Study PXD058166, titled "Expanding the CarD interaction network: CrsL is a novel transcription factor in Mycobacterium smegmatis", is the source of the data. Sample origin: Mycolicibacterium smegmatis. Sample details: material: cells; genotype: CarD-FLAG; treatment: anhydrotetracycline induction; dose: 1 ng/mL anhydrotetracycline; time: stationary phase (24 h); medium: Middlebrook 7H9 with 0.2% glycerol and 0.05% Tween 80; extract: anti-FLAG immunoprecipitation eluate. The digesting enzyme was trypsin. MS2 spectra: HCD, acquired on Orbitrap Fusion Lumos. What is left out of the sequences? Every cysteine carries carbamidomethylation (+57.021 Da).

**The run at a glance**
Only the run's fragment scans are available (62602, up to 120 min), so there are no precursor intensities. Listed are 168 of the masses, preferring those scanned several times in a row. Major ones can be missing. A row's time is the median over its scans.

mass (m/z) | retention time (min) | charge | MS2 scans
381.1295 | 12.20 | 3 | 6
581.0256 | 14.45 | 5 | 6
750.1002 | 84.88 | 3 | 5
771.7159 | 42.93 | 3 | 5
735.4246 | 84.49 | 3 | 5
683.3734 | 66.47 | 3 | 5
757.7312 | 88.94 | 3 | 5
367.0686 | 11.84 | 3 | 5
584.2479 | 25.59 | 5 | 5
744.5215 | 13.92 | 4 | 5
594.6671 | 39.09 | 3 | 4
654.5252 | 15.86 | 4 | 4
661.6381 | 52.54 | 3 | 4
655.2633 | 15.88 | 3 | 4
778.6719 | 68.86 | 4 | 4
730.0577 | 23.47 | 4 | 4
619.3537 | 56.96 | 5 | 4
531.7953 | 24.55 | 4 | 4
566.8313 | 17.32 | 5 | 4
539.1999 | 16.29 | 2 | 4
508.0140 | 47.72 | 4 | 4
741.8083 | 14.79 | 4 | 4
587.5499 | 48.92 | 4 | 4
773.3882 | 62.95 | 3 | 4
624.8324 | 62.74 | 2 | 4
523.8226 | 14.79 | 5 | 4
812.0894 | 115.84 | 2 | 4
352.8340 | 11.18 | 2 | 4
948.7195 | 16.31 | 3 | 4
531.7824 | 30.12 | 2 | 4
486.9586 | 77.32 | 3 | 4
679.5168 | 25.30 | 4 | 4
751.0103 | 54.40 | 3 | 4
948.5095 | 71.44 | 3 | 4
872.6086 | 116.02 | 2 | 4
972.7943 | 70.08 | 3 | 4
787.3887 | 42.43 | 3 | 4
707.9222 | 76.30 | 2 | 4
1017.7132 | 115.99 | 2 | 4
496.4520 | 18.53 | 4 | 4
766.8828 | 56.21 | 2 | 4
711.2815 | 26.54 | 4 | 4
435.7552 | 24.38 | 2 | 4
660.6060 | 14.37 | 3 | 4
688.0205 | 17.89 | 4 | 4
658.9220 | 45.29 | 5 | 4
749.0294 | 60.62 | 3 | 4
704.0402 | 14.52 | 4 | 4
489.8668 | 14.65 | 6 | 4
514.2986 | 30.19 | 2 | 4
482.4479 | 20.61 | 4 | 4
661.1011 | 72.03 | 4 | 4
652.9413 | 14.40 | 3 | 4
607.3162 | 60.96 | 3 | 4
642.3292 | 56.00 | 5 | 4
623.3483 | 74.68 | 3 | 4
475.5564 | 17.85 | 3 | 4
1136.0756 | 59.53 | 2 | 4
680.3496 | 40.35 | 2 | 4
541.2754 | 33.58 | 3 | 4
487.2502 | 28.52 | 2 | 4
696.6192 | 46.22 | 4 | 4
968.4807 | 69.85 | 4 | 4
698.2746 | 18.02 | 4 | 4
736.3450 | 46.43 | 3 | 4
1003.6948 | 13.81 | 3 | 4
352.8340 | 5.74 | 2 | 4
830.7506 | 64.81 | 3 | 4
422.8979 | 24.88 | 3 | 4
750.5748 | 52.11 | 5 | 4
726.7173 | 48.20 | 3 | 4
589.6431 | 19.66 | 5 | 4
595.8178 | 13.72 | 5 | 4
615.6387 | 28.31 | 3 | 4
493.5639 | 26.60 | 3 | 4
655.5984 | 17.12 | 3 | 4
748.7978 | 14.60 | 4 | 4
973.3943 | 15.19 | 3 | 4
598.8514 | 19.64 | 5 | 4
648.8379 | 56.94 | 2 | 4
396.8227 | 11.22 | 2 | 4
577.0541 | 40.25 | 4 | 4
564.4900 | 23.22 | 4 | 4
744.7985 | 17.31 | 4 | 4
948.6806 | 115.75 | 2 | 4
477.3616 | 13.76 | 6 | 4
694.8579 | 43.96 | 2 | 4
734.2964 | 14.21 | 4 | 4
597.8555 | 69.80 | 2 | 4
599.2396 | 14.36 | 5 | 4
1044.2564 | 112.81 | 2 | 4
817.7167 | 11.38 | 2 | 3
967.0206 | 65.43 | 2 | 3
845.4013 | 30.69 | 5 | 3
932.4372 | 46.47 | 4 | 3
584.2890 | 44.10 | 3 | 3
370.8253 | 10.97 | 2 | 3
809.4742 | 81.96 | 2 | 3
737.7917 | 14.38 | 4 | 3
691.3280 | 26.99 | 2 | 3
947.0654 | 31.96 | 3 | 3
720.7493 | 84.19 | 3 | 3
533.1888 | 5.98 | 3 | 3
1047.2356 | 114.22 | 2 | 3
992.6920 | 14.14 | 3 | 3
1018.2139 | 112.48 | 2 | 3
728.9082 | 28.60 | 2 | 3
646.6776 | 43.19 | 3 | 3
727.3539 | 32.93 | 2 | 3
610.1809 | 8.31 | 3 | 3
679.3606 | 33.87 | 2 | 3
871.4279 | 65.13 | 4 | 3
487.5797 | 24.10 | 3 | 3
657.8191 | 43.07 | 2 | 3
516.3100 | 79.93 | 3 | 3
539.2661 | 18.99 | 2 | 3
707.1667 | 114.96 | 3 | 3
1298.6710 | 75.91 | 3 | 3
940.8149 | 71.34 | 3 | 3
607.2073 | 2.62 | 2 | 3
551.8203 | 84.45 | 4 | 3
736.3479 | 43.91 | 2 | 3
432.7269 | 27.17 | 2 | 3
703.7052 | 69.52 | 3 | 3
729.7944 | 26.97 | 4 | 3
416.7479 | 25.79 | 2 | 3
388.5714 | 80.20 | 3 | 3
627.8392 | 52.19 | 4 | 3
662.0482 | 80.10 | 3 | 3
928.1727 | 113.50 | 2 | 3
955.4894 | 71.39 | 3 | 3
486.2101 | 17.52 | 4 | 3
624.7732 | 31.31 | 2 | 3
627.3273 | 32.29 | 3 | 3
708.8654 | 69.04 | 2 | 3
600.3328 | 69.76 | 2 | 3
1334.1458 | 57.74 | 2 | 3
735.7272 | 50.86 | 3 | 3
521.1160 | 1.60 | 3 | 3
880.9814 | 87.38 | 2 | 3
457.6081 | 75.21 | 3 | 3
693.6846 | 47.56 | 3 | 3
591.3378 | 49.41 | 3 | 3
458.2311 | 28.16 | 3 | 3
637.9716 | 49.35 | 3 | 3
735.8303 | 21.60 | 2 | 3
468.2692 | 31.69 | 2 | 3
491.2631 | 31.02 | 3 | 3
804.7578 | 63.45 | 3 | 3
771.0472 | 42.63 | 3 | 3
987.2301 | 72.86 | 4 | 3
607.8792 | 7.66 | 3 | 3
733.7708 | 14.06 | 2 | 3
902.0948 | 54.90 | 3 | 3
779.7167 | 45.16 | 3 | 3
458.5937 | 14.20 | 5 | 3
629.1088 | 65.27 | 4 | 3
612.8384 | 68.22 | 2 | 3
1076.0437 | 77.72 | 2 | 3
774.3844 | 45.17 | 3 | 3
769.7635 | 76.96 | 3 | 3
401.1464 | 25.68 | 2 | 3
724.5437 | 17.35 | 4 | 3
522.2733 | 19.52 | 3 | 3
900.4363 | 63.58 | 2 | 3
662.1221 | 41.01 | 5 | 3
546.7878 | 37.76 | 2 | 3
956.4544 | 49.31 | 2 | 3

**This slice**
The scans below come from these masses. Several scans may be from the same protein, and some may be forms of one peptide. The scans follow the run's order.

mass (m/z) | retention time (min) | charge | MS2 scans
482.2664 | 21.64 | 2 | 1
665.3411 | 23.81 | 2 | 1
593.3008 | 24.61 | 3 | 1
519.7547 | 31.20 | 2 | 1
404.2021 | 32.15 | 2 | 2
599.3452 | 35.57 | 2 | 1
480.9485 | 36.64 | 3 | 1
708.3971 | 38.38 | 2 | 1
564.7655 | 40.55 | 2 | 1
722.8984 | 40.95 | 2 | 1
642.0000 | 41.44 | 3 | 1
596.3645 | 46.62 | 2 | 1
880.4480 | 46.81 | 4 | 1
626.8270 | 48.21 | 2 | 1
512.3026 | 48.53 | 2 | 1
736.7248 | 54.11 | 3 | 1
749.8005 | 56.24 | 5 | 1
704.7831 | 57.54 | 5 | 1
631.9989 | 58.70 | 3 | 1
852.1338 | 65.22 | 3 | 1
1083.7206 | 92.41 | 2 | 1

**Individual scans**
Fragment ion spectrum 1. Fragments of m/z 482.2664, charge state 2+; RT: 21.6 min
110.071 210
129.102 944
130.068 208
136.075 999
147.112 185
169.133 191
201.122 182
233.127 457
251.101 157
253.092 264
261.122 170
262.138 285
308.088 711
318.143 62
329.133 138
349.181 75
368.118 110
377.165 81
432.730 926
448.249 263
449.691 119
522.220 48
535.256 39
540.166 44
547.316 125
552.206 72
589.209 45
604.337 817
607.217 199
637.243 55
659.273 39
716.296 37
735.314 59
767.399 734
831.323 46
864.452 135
Peptide candidates:
* VPYGVVSSR - near certain
Labelled peaks:
110.071 210 n/a
129.102 944 n/a
130.068 208 n/a
136.075 999 imm. Y
147.112 185 n/a
169.133 191 a2
201.122 182 n/a
233.127 457 PY-CO internal
251.101 157 n/a
253.092 264 n/a
261.122 170 PY internal
262.138 285 n/a
308.088 711 n/a
318.143 62 PYG internal
329.133 138 n/a
349.181 75 y3
368.118 110 n/a
377.165 81 n/a
432.730 926 y8^2
448.249 263 y4
449.691 119 n/a
522.220 48 n/a
535.256 39 n/a
540.166 44 n/a
547.316 125 y5
552.206 72 n/a
589.209 45 n/a
604.337 817 y6
607.217 199 n/a
637.243 55 n/a
659.273 39 n/a
716.296 37 n/a
735.314 59 n/a
767.399 734 y7
831.323 46 n/a
864.452 135 y8

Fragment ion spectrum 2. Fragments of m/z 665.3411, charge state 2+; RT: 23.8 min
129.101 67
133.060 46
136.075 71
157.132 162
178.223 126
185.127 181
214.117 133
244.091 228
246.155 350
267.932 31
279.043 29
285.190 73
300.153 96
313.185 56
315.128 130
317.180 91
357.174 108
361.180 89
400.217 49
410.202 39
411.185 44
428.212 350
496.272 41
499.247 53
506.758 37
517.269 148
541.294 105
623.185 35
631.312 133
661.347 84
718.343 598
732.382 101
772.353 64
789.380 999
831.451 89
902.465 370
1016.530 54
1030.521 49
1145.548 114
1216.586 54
Peptide candidates:
* IADQLASNGVDAR - near certain
Labelled peaks:
129.101 67 n/a
133.060 46 n/a
136.075 71 n/a
157.132 162 a2
178.223 126 n/a
185.127 181 b2
214.117 133 n/a
244.091 228 DQ internal
246.155 350 y2
267.932 31 n/a
279.043 29 n/a
285.190 73 n/a
300.153 96 b3
313.185 56 QLA internal
315.128 130 ADQ internal
317.180 91 n/a
357.174 108 DQL internal
361.180 89 y3
400.217 49 a4
410.202 39 b4-H2O
411.185 44 b4-NH3
428.212 350 b4
496.272 41 n/a
499.247 53 n/a
506.758 37 y10-H2O^2
517.269 148 y5
541.294 105 b5
623.185 35 n/a
631.312 133 y6
661.347 84 n/a
718.343 598 y7
732.382 101 n/a
772.353 64 y8-NH3
789.380 999 y8
831.451 89 n/a
902.465 370 y9
1016.530 54 n/a
1030.521 49 y10
1145.548 114 y11
1216.586 54 y12

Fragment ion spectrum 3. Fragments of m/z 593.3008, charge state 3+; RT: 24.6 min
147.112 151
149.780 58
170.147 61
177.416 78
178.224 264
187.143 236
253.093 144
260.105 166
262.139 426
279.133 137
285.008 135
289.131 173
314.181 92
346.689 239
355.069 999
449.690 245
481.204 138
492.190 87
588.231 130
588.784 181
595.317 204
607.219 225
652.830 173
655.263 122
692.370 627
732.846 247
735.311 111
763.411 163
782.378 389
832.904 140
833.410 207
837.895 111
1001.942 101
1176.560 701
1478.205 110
Peptide candidates:
* LTVCKPGSGDAPSVAYR - near certain
Labelled peaks:
147.112 151 n/a
149.780 58 n/a
170.147 61 n/a
177.416 78 n/a
178.224 264 n/a
187.143 236 a2
253.093 144 n/a
260.105 166 VC internal
262.139 426 n/a
279.133 137 n/a
285.008 135 n/a
289.131 173 CK internal
314.181 92 n/a
346.689 239 y6^2
355.069 999 n/a
449.690 245 n/a
481.204 138 n/a
492.190 87 n/a
588.231 130 n/a
588.784 181 y12^2
595.317 204 y5
607.219 225 n/a
652.830 173 y13^2
655.263 122 n/a
692.370 627 y6
732.846 247 y14^2
735.311 111 n/a
763.411 163 y7
782.378 389 y15^2
832.904 140 y16^2
833.410 207 y16^2+i
837.895 111 n/a
1001.942 101 n/a
1176.560 701 y12
1478.205 110 n/a

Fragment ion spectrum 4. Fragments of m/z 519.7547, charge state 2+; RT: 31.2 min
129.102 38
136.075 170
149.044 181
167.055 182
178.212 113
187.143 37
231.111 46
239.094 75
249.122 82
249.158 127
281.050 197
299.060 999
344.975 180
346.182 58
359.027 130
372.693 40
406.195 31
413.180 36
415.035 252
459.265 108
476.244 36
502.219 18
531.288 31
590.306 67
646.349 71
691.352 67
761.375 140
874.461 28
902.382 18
Peptide candidates:
* EFATMINGR - very likely
Labelled peaks:
129.102 38 n/a
136.075 170 n/a
149.044 181 n/a
167.055 182 n/a
178.212 113 n/a
187.143 37 n/a
231.111 46 n/a
239.094 75 n/a
249.122 82 a2
249.158 127 n/a
281.050 197 n/a
299.060 999 n/a
344.975 180 n/a
346.182 58 y3
359.027 130 n/a
372.693 40 y7-H2O^2
406.195 31 n/a
413.180 36 n/a
415.035 252 n/a
459.265 108 y4
476.244 36 n/a
502.219 18 n/a
531.288 31 n/a
590.306 67 y5
646.349 71 n/a
691.352 67 y6
761.375 140 n/a
874.461 28 n/a
902.382 18 n/a
Probably co-isolated: YLDGLTAER, 2+, precursor 519.27. Ions: y4 476.244, y6 646.349, y7 761.375, y8 874.461

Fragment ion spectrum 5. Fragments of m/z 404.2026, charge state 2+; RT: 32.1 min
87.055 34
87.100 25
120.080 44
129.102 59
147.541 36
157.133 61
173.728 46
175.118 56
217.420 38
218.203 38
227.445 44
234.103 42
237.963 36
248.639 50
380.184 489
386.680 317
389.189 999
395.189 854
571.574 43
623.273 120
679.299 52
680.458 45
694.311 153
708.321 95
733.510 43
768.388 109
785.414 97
Peptide candidates: none found

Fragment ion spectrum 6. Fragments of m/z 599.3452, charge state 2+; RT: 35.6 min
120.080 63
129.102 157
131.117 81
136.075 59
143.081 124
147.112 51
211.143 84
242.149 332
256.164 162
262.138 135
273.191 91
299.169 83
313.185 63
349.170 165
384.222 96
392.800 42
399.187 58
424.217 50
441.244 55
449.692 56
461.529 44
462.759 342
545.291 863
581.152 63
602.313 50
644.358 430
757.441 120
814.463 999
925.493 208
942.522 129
Peptide candidates:
* AALQGIVPVSDK - near certain
Labelled peaks:
120.080 63 n/a
129.102 157 y1-H2O
131.117 81 n/a
136.075 59 n/a
143.081 124 b2
147.112 51 y1
211.143 84 n/a
242.149 332 LQ internal
256.164 162 b3
262.138 135 y2
273.191 91 n/a
299.169 83 LQG internal
313.185 63 ALQ internal
349.170 165 y3
384.222 96 b4
392.800 42 n/a
399.187 58 PVSD internal
424.217 50 b5-NH3
441.244 55 b5
449.692 56 n/a
461.529 44 n/a
462.759 342 y9-H2O^2
545.291 863 y5
581.152 63 n/a
602.313 50 n/a
644.358 430 y6
757.441 120 y7
814.463 999 y8
925.493 208 y9-NH3
942.522 129 y9

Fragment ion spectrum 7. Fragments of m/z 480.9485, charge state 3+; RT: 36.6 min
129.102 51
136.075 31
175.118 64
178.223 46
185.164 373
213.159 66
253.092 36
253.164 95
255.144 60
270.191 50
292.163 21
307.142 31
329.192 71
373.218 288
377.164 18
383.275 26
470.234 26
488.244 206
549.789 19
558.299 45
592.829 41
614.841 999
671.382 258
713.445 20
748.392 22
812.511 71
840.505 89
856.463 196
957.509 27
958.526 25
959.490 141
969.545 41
Peptide candidates:
* VILRPNFIDTPR - near certain
Labelled peaks:
129.102 51 n/a
136.075 31 n/a
175.118 64 y1
178.223 46 n/a
185.164 373 a2
213.159 66 b2
253.092 36 n/a
253.164 95 n/a
255.144 60 y2-NH3
270.191 50 LR internal
292.163 21 y5-H2O^2
307.142 31 n/a
329.192 71 n/a
373.218 288 y3
377.164 18 n/a
383.275 26 ILR internal
470.234 26 y4-H2O
488.244 206 y4
549.789 19 y9-NH3^2
558.299 45 y9^2
592.829 41 n/a
614.841 999 y10^2
671.382 258 y11^2
713.445 20 n/a
748.392 22 y6
812.511 71 a7
840.505 89 b7
856.463 196 n/a
957.509 27 n/a
958.526 25 n/a
959.490 141 y8
969.545 41 n/a

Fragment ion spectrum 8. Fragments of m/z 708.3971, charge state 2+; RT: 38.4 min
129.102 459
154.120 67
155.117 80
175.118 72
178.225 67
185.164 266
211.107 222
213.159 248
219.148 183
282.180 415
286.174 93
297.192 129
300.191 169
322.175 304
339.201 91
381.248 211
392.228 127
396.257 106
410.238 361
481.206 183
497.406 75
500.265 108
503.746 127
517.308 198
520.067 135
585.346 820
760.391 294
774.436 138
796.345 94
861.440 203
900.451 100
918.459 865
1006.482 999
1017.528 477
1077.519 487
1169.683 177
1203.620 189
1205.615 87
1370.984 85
Peptide candidates:
* VLSVVGTGADLSAAR - near certain
Labelled peaks:
129.102 459 n/a
154.120 67 n/a
155.117 80 n/a
175.118 72 y1
178.225 67 n/a
185.164 266 a2
211.107 222 n/a
213.159 248 b2
219.148 183 n/a
282.180 415 b3-H2O
286.174 93 SVV internal
297.192 129 n/a
300.191 169 b3
322.175 304 n/a
339.201 91 n/a
381.248 211 b4-H2O
392.228 127 n/a
396.257 106 n/a
410.238 361 n/a
481.206 183 n/a
497.406 75 n/a
500.265 108 y11-H2O^2
503.746 127 n/a
517.308 198 y5
520.067 135 n/a
585.346 820 n/a
760.391 294 y8
774.436 138 n/a
796.345 94 n/a
861.440 203 y9
900.451 100 y10-H2O
918.459 865 y10
1006.482 999 n/a
1017.528 477 y11
1077.519 487 n/a
1169.683 177 n/a
1203.620 189 y13
1205.615 87 n/a
1370.984 85 n/a

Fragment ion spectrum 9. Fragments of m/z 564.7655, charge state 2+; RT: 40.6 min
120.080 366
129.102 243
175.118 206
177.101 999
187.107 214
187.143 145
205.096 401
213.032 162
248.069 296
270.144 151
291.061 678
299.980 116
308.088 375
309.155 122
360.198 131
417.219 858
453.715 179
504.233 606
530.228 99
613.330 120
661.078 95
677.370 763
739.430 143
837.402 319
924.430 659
Peptide candidates:
* GFSCLFGGQR - near certain
Labelled peaks:
120.080 366 imm. F
129.102 243 n/a
175.118 206 y1
177.101 999 a2
187.107 214 n/a
187.143 145 n/a
205.096 401 b2
213.032 162 n/a
248.069 296 SC internal
270.144 151 n/a
291.061 678 n/a
299.980 116 n/a
308.088 375 n/a
309.155 122 n/a
360.198 131 y3
417.219 858 y4
453.715 179 y8-H2O^2
504.233 606 n/a
530.228 99 n/a
613.330 120 n/a
661.078 95 n/a
677.370 763 y6
739.430 143 n/a
837.402 319 y7
924.430 659 y8

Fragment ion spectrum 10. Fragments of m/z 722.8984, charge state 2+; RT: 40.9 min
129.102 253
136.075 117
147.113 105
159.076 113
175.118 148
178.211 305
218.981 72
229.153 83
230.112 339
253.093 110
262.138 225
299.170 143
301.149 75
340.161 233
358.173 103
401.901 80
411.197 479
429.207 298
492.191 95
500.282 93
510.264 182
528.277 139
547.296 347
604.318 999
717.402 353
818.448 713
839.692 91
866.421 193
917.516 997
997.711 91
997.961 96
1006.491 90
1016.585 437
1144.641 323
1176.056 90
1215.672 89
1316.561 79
Peptide candidates:
* SAAAGAVVTLGPQFR - near certain
Labelled peaks:
129.102 253 n/a
136.075 117 n/a
147.113 105 n/a
159.076 113 b2
175.118 148 y1
178.211 305 n/a
218.981 72 n/a
229.153 83 n/a
230.112 339 b3
253.093 110 n/a
262.138 225 n/a
299.170 143 AGAV internal
301.149 75 b4
340.161 233 b5-H2O
358.173 103 b5
401.901 80 n/a
411.197 479 b6-H2O
429.207 298 b6
492.191 95 n/a
500.282 93 y9-NH3^2
510.264 182 b7-H2O
528.277 139 b7
547.296 347 y4
604.318 999 y5
717.402 353 y6
818.448 713 y7
839.692 91 n/a
866.421 193 n/a
917.516 997 y8
997.711 91 n/a
997.961 96 n/a
1006.491 90 n/a
1016.585 437 y9
1144.641 323 y11
1176.056 90 n/a
1215.672 89 y12
1316.561 79 n/a

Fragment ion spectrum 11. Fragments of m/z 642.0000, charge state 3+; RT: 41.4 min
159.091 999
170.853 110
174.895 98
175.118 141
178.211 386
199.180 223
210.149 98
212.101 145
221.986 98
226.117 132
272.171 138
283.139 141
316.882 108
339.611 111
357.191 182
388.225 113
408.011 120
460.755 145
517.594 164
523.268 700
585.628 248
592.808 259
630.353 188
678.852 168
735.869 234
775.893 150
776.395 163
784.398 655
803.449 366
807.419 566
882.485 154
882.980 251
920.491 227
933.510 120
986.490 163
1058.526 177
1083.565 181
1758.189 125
Peptide candidates:
* IGWPNATTYLGPHQGVGR - near certain
Labelled peaks:
159.091 999 imm. W
170.853 110 n/a
174.895 98 n/a
175.118 141 y1
178.211 386 n/a
199.180 223 n/a
210.149 98 n/a
212.101 145 PN internal
221.986 98 n/a
226.117 132 n/a
272.171 138 n/a
283.139 141 PNA internal
316.882 108 n/a
339.611 111 n/a
357.191 182 b3
388.225 113 y4
408.011 120 n/a
460.755 145 y9^2
517.594 164 n/a
523.268 700 y15^3
585.628 248 n/a
592.808 259 y11^2
630.353 188 n/a
678.852 168 y13^2
735.869 234 y14^2
775.893 150 y15-NH3^2
776.395 163 y15-NH3^2+i
784.398 655 y15^2
803.449 366 n/a
807.419 566 y8
882.485 154 n/a
882.980 251 n/a
920.491 227 n/a
933.510 120 n/a
986.490 163 n/a
1058.526 177 n/a
1083.565 181 y10
1758.189 125 n/a

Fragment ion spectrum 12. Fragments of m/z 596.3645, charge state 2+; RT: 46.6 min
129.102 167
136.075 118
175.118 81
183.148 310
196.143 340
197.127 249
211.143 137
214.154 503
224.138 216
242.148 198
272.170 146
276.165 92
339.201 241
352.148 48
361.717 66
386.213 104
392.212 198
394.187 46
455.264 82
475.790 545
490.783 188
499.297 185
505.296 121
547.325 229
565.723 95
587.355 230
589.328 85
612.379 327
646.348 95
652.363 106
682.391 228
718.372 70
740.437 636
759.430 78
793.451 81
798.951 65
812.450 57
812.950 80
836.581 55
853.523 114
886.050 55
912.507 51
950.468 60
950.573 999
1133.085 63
Peptide candidates:
* QLPIQLINPR - near certain
Labelled peaks:
129.102 167 n/a
136.075 118 n/a
175.118 81 y1
183.148 310 LP-CO internal
196.143 340 n/a
197.127 249 n/a
211.143 137 LP internal
214.154 503 a2
224.138 216 b2-H2O
242.148 198 b2
272.170 146 y2
276.165 92 n/a
339.201 241 b3
352.148 48 n/a
361.717 66 n/a
386.213 104 y3
392.212 198 n/a
394.187 46 n/a
455.264 82 n/a
475.790 545 y8^2
490.783 188 n/a
499.297 185 y4
505.296 121 n/a
547.325 229 n/a
565.723 95 n/a
587.355 230 p-H2O^2
589.328 85 n/a
612.379 327 y5
646.348 95 n/a
652.363 106 n/a
682.391 228 n/a
718.372 70 n/a
740.437 636 y6
759.430 78 n/a
793.451 81 n/a
798.951 65 n/a
812.450 57 n/a
812.950 80 n/a
836.581 55 n/a
853.523 114 y7
886.050 55 n/a
912.507 51 n/a
950.468 60 n/a
950.573 999 y8
1133.085 63 n/a

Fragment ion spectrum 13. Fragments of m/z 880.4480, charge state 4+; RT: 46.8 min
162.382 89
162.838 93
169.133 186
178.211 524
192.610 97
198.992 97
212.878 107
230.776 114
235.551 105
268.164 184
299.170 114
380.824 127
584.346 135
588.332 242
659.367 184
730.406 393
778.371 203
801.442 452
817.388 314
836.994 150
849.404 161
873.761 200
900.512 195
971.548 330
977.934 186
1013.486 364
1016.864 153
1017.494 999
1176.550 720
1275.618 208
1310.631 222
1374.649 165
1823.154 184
Peptide candidates:
* AGVAVFAPHPGTAPGAHETEGAGPGDPVAVAAAGLAEAK - toss-up
Labelled peaks:
162.382 89 n/a
162.838 93 n/a
169.133 186 n/a
178.211 524 n/a
192.610 97 n/a
198.992 97 n/a
212.878 107 n/a
230.776 114 n/a
235.551 105 n/a
268.164 184 PVA internal
299.170 114 b4
380.824 127 n/a
584.346 135 n/a
588.332 242 y6
659.367 184 y7
730.406 393 y8
778.371 203 n/a
801.442 452 y9
817.388 314 n/a
836.994 150 n/a
849.404 161 n/a
873.761 200 b29^3
900.512 195 y10
971.548 330 y11
977.934 186 n/a
1013.486 364 b22^2
1016.864 153 n/a
1017.494 999 n/a
1176.550 720 b26^2
1275.618 208 n/a
1310.631 222 n/a
1374.649 165 n/a
1823.154 184 n/a

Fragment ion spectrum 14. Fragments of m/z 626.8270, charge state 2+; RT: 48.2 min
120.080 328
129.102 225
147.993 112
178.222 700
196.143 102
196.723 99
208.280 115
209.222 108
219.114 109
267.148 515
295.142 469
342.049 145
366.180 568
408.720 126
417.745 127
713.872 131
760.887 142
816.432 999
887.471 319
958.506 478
Peptide candidates:
* FFAAPGTWTVR - very likely
Labelled peaks:
120.080 328 imm. F
129.102 225 n/a
147.993 112 n/a
178.222 700 n/a
196.143 102 n/a
196.723 99 n/a
208.280 115 n/a
209.222 108 n/a
219.114 109 FA internal
267.148 515 a2
295.142 469 b2
342.049 145 n/a
366.180 568 b3
408.720 126 y7^2
417.745 127 n/a
713.872 131 n/a
760.887 142 n/a
816.432 999 y7
887.471 319 y8
958.506 478 y9

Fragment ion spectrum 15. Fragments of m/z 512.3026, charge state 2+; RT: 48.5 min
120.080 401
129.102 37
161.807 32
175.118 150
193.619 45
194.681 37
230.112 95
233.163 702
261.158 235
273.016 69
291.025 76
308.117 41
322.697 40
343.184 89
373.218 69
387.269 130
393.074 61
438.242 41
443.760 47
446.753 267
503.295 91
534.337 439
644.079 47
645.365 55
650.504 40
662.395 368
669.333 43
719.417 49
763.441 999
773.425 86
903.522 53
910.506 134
Peptide candidates:
* LFTQFVIR - near certain
Labelled peaks:
120.080 401 imm. F
129.102 37 n/a
161.807 32 n/a
175.118 150 y1
193.619 45 n/a
194.681 37 n/a
230.112 95 TQ internal
233.163 702 a2
261.158 235 b2
273.016 69 n/a
291.025 76 n/a
308.117 41 n/a
322.697 40 n/a
343.184 89 n/a
373.218 69 y6-H2O^2
387.269 130 y3
393.074 61 n/a
438.242 41 n/a
443.760 47 n/a
446.753 267 y7-H2O^2
503.295 91 p-H2O^2
534.337 439 y4
644.079 47 n/a
645.365 55 y5-NH3
650.504 40 n/a
662.395 368 y5
669.333 43 n/a
719.417 49 n/a
763.441 999 y6
773.425 86 n/a
903.522 53 n/a
910.506 134 y7

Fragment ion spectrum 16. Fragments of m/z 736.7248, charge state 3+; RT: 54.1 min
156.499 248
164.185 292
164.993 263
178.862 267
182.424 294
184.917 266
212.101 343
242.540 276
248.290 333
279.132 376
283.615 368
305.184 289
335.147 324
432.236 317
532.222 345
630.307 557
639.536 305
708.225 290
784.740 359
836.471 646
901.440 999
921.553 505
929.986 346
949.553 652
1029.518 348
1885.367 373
Peptide candidates:
* VRNPLGAAGLPGGFPDLSNMPK - toss-up
Labelled peaks:
156.499 248 n/a
164.185 292 n/a
164.993 263 n/a
178.862 267 n/a
182.424 294 n/a
184.917 266 n/a
212.101 343 PGG internal
242.540 276 n/a
248.290 333 n/a
279.132 376 n/a
283.615 368 n/a
305.184 289 n/a
335.147 324 n/a
432.236 317 n/a
532.222 345 n/a
630.307 557 y12^2
639.536 305 n/a
708.225 290 n/a
784.740 359 n/a
836.471 646 b9
901.440 999 y8
921.553 505 n/a
929.986 346 n/a
949.553 652 b10
1029.518 348 n/a
1885.367 373 n/a

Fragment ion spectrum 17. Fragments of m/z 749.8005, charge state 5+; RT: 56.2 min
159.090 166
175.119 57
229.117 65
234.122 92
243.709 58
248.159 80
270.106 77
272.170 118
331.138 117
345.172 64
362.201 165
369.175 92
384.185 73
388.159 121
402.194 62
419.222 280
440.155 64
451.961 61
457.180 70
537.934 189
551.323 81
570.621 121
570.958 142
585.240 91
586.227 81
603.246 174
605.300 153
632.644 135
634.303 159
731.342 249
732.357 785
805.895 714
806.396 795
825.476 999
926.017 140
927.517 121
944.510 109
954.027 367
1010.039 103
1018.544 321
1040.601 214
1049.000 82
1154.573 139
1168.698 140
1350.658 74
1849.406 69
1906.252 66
Peptide candidates:
* NFDKDGPHVVTGPVFVEGAEPGDVLKIETLQAIPR - very likely
Labelled peaks:
159.090 166 n/a
175.119 57 y1
229.117 65 VE internal
234.122 92 a2
243.709 58 n/a
248.159 80 n/a
270.106 77 DGP internal
272.170 118 y2
331.138 117 n/a
345.172 64 n/a
362.201 165 n/a
369.175 92 PGDV internal
384.185 73 n/a
388.159 121 n/a
402.194 62 n/a
419.222 280 n/a
440.155 64 n/a
451.961 61 n/a
457.180 70 n/a
537.934 189 n/a
551.323 81 n/a
570.621 121 b16^3
570.958 142 b16^3+i
585.240 91 n/a
586.227 81 n/a
603.246 174 n/a
605.300 153 n/a
632.644 135 b18^3
634.303 159 b12^2
731.342 249 n/a
732.357 785 b14^2
805.895 714 b15^2
806.396 795 b15^2+i
825.476 999 y15^2
926.017 140 n/a
927.517 121 y8
944.510 109 n/a
954.027 367 y18^2
1010.039 103 y19-NH3^2
1018.544 321 y19^2
1040.601 214 y9
1049.000 82 n/a
1154.573 139 n/a
1168.698 140 y10
1350.658 74 n/a
1849.406 69 n/a
1906.252 66 n/a

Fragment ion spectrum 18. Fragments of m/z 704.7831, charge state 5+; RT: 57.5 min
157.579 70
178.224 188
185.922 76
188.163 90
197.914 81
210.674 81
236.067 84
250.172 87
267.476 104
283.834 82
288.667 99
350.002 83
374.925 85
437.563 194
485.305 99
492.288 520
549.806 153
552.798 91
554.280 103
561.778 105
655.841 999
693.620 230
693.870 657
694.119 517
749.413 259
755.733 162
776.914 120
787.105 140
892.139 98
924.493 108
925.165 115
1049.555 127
Peptide candidates: not identified

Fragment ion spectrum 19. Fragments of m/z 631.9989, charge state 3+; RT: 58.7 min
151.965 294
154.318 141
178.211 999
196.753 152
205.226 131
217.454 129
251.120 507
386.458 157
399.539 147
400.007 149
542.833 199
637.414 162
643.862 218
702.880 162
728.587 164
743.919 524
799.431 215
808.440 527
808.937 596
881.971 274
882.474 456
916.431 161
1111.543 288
Peptide candidates:
* MFESLSDRLTGALQGLR - very likely
Labelled peaks:
151.965 294 n/a
154.318 141 n/a
178.211 999 n/a
196.753 152 n/a
205.226 131 n/a
217.454 129 n/a
251.120 507 a2
386.458 157 n/a
399.539 147 n/a
400.007 149 n/a
542.833 199 y10^2
637.414 162 n/a
643.862 218 y12^2
702.880 162 n/a
728.587 164 n/a
743.919 524 y14^2
799.431 215 y15-H2O^2
808.440 527 y15^2
808.937 596 y15^2+i
881.971 274 y16^2
882.474 456 y16^2+i
916.431 161 n/a
1111.543 288 n/a

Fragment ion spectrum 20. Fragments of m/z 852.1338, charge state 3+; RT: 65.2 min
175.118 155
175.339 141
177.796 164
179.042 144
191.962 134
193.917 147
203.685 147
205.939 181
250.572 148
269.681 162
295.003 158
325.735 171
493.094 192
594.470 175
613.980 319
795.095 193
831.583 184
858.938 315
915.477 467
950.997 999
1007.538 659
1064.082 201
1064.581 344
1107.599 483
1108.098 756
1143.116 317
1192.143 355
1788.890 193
Peptide candidates:
* TAPASLIALYEQVVGPYPAPANRR - very likely
Labelled peaks:
175.118 155 y1
175.339 141 n/a
177.796 164 n/a
179.042 144 n/a
191.962 134 n/a
193.917 147 n/a
203.685 147 n/a
205.939 181 n/a
250.572 148 n/a
269.681 162 n/a
295.003 158 n/a
325.735 171 n/a
493.094 192 n/a
594.470 175 n/a
613.980 319 n/a
795.095 193 n/a
831.583 184 n/a
858.938 315 y15^2
915.477 467 y16^2
950.997 999 y17^2
1007.538 659 y18^2
1064.082 201 y19^2
1064.581 344 y19^2+i
1107.599 483 y20^2
1108.098 756 y20^2+i
1143.116 317 y21^2
1192.143 355 n/a
1788.890 193 n/a

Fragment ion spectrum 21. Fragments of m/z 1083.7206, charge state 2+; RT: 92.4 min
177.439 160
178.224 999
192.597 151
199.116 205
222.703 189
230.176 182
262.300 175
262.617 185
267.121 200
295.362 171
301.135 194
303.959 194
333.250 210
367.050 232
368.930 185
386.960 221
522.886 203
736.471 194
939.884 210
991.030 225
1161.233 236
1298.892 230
Peptide candidates: none found

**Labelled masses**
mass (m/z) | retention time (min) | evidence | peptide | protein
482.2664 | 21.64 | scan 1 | VPYGVVSSR | Acetamidase/Formamidase (I7GDZ0)
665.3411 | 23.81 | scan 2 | IADQLASNGVDAR | eccE1
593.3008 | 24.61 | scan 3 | LTVCKPGSGDAPSVAYR | Acetamidase/Formamidase (I7GDZ0)
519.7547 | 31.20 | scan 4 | EFATMINGR | eccE1
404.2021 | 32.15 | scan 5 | no label | -
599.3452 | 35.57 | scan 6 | AALQGIVPVSDK | eccE1
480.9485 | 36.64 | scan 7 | VILRPNFIDTPR | eccE1
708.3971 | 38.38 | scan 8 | VLSVVGTGADLSAAR | purD
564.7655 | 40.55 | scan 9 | GFSCLFGGQR | eccE1
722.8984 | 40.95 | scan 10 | SAAAGAVVTLGPQFR | eccE1
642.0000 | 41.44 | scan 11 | IGWPNATTYLGPHQGVGR | eccE1
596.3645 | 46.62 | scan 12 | QLPIQLINPR | eccE1
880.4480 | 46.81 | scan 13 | AGVAVFAPHPGTAPGAHETEGAGPGDPVAVAAAGLAEAK (uncertain) | ffh, if the peptide is right
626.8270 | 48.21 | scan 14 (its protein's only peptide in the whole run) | FFAAPGTWTVR | MSMEG_5790 (rests on one peptide)
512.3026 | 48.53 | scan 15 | LFTQFVIR | eccE1
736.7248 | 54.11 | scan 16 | VRNPLGAAGLPGGFPDLSNMPK (uncertain) | ffh, if the peptide is right
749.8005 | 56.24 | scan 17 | NFDKDGPHVVTGPVFVEGAEPGDVLKIETLQAIPR | Acetamidase/Formamidase (I7GDZ0)
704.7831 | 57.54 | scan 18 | no label | -
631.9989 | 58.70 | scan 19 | MFESLSDRLTGALQGLR | ffh
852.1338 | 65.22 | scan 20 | TAPASLIALYEQVVGPYPAPANRR | eccE1
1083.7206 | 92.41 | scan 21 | no label | -

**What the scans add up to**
- Scans 1, 3 and 17: 3 peptides of Acetamidase/Formamidase (MSMEI_5212, I7GDZ0). These scans cover residues 188-231 and 383-399 of its 487 residues.
- Scans 2, 4, 6, 7, 9, 10, 11, 12, 15 and 20: 10 peptides of ESX-1 secretion system protein EccE1 (eccE1, A0QNL0). These scans cover residues 161-184, 221-233, 313-334, 374-405, 412-441 and 444-453 of its 464 residues.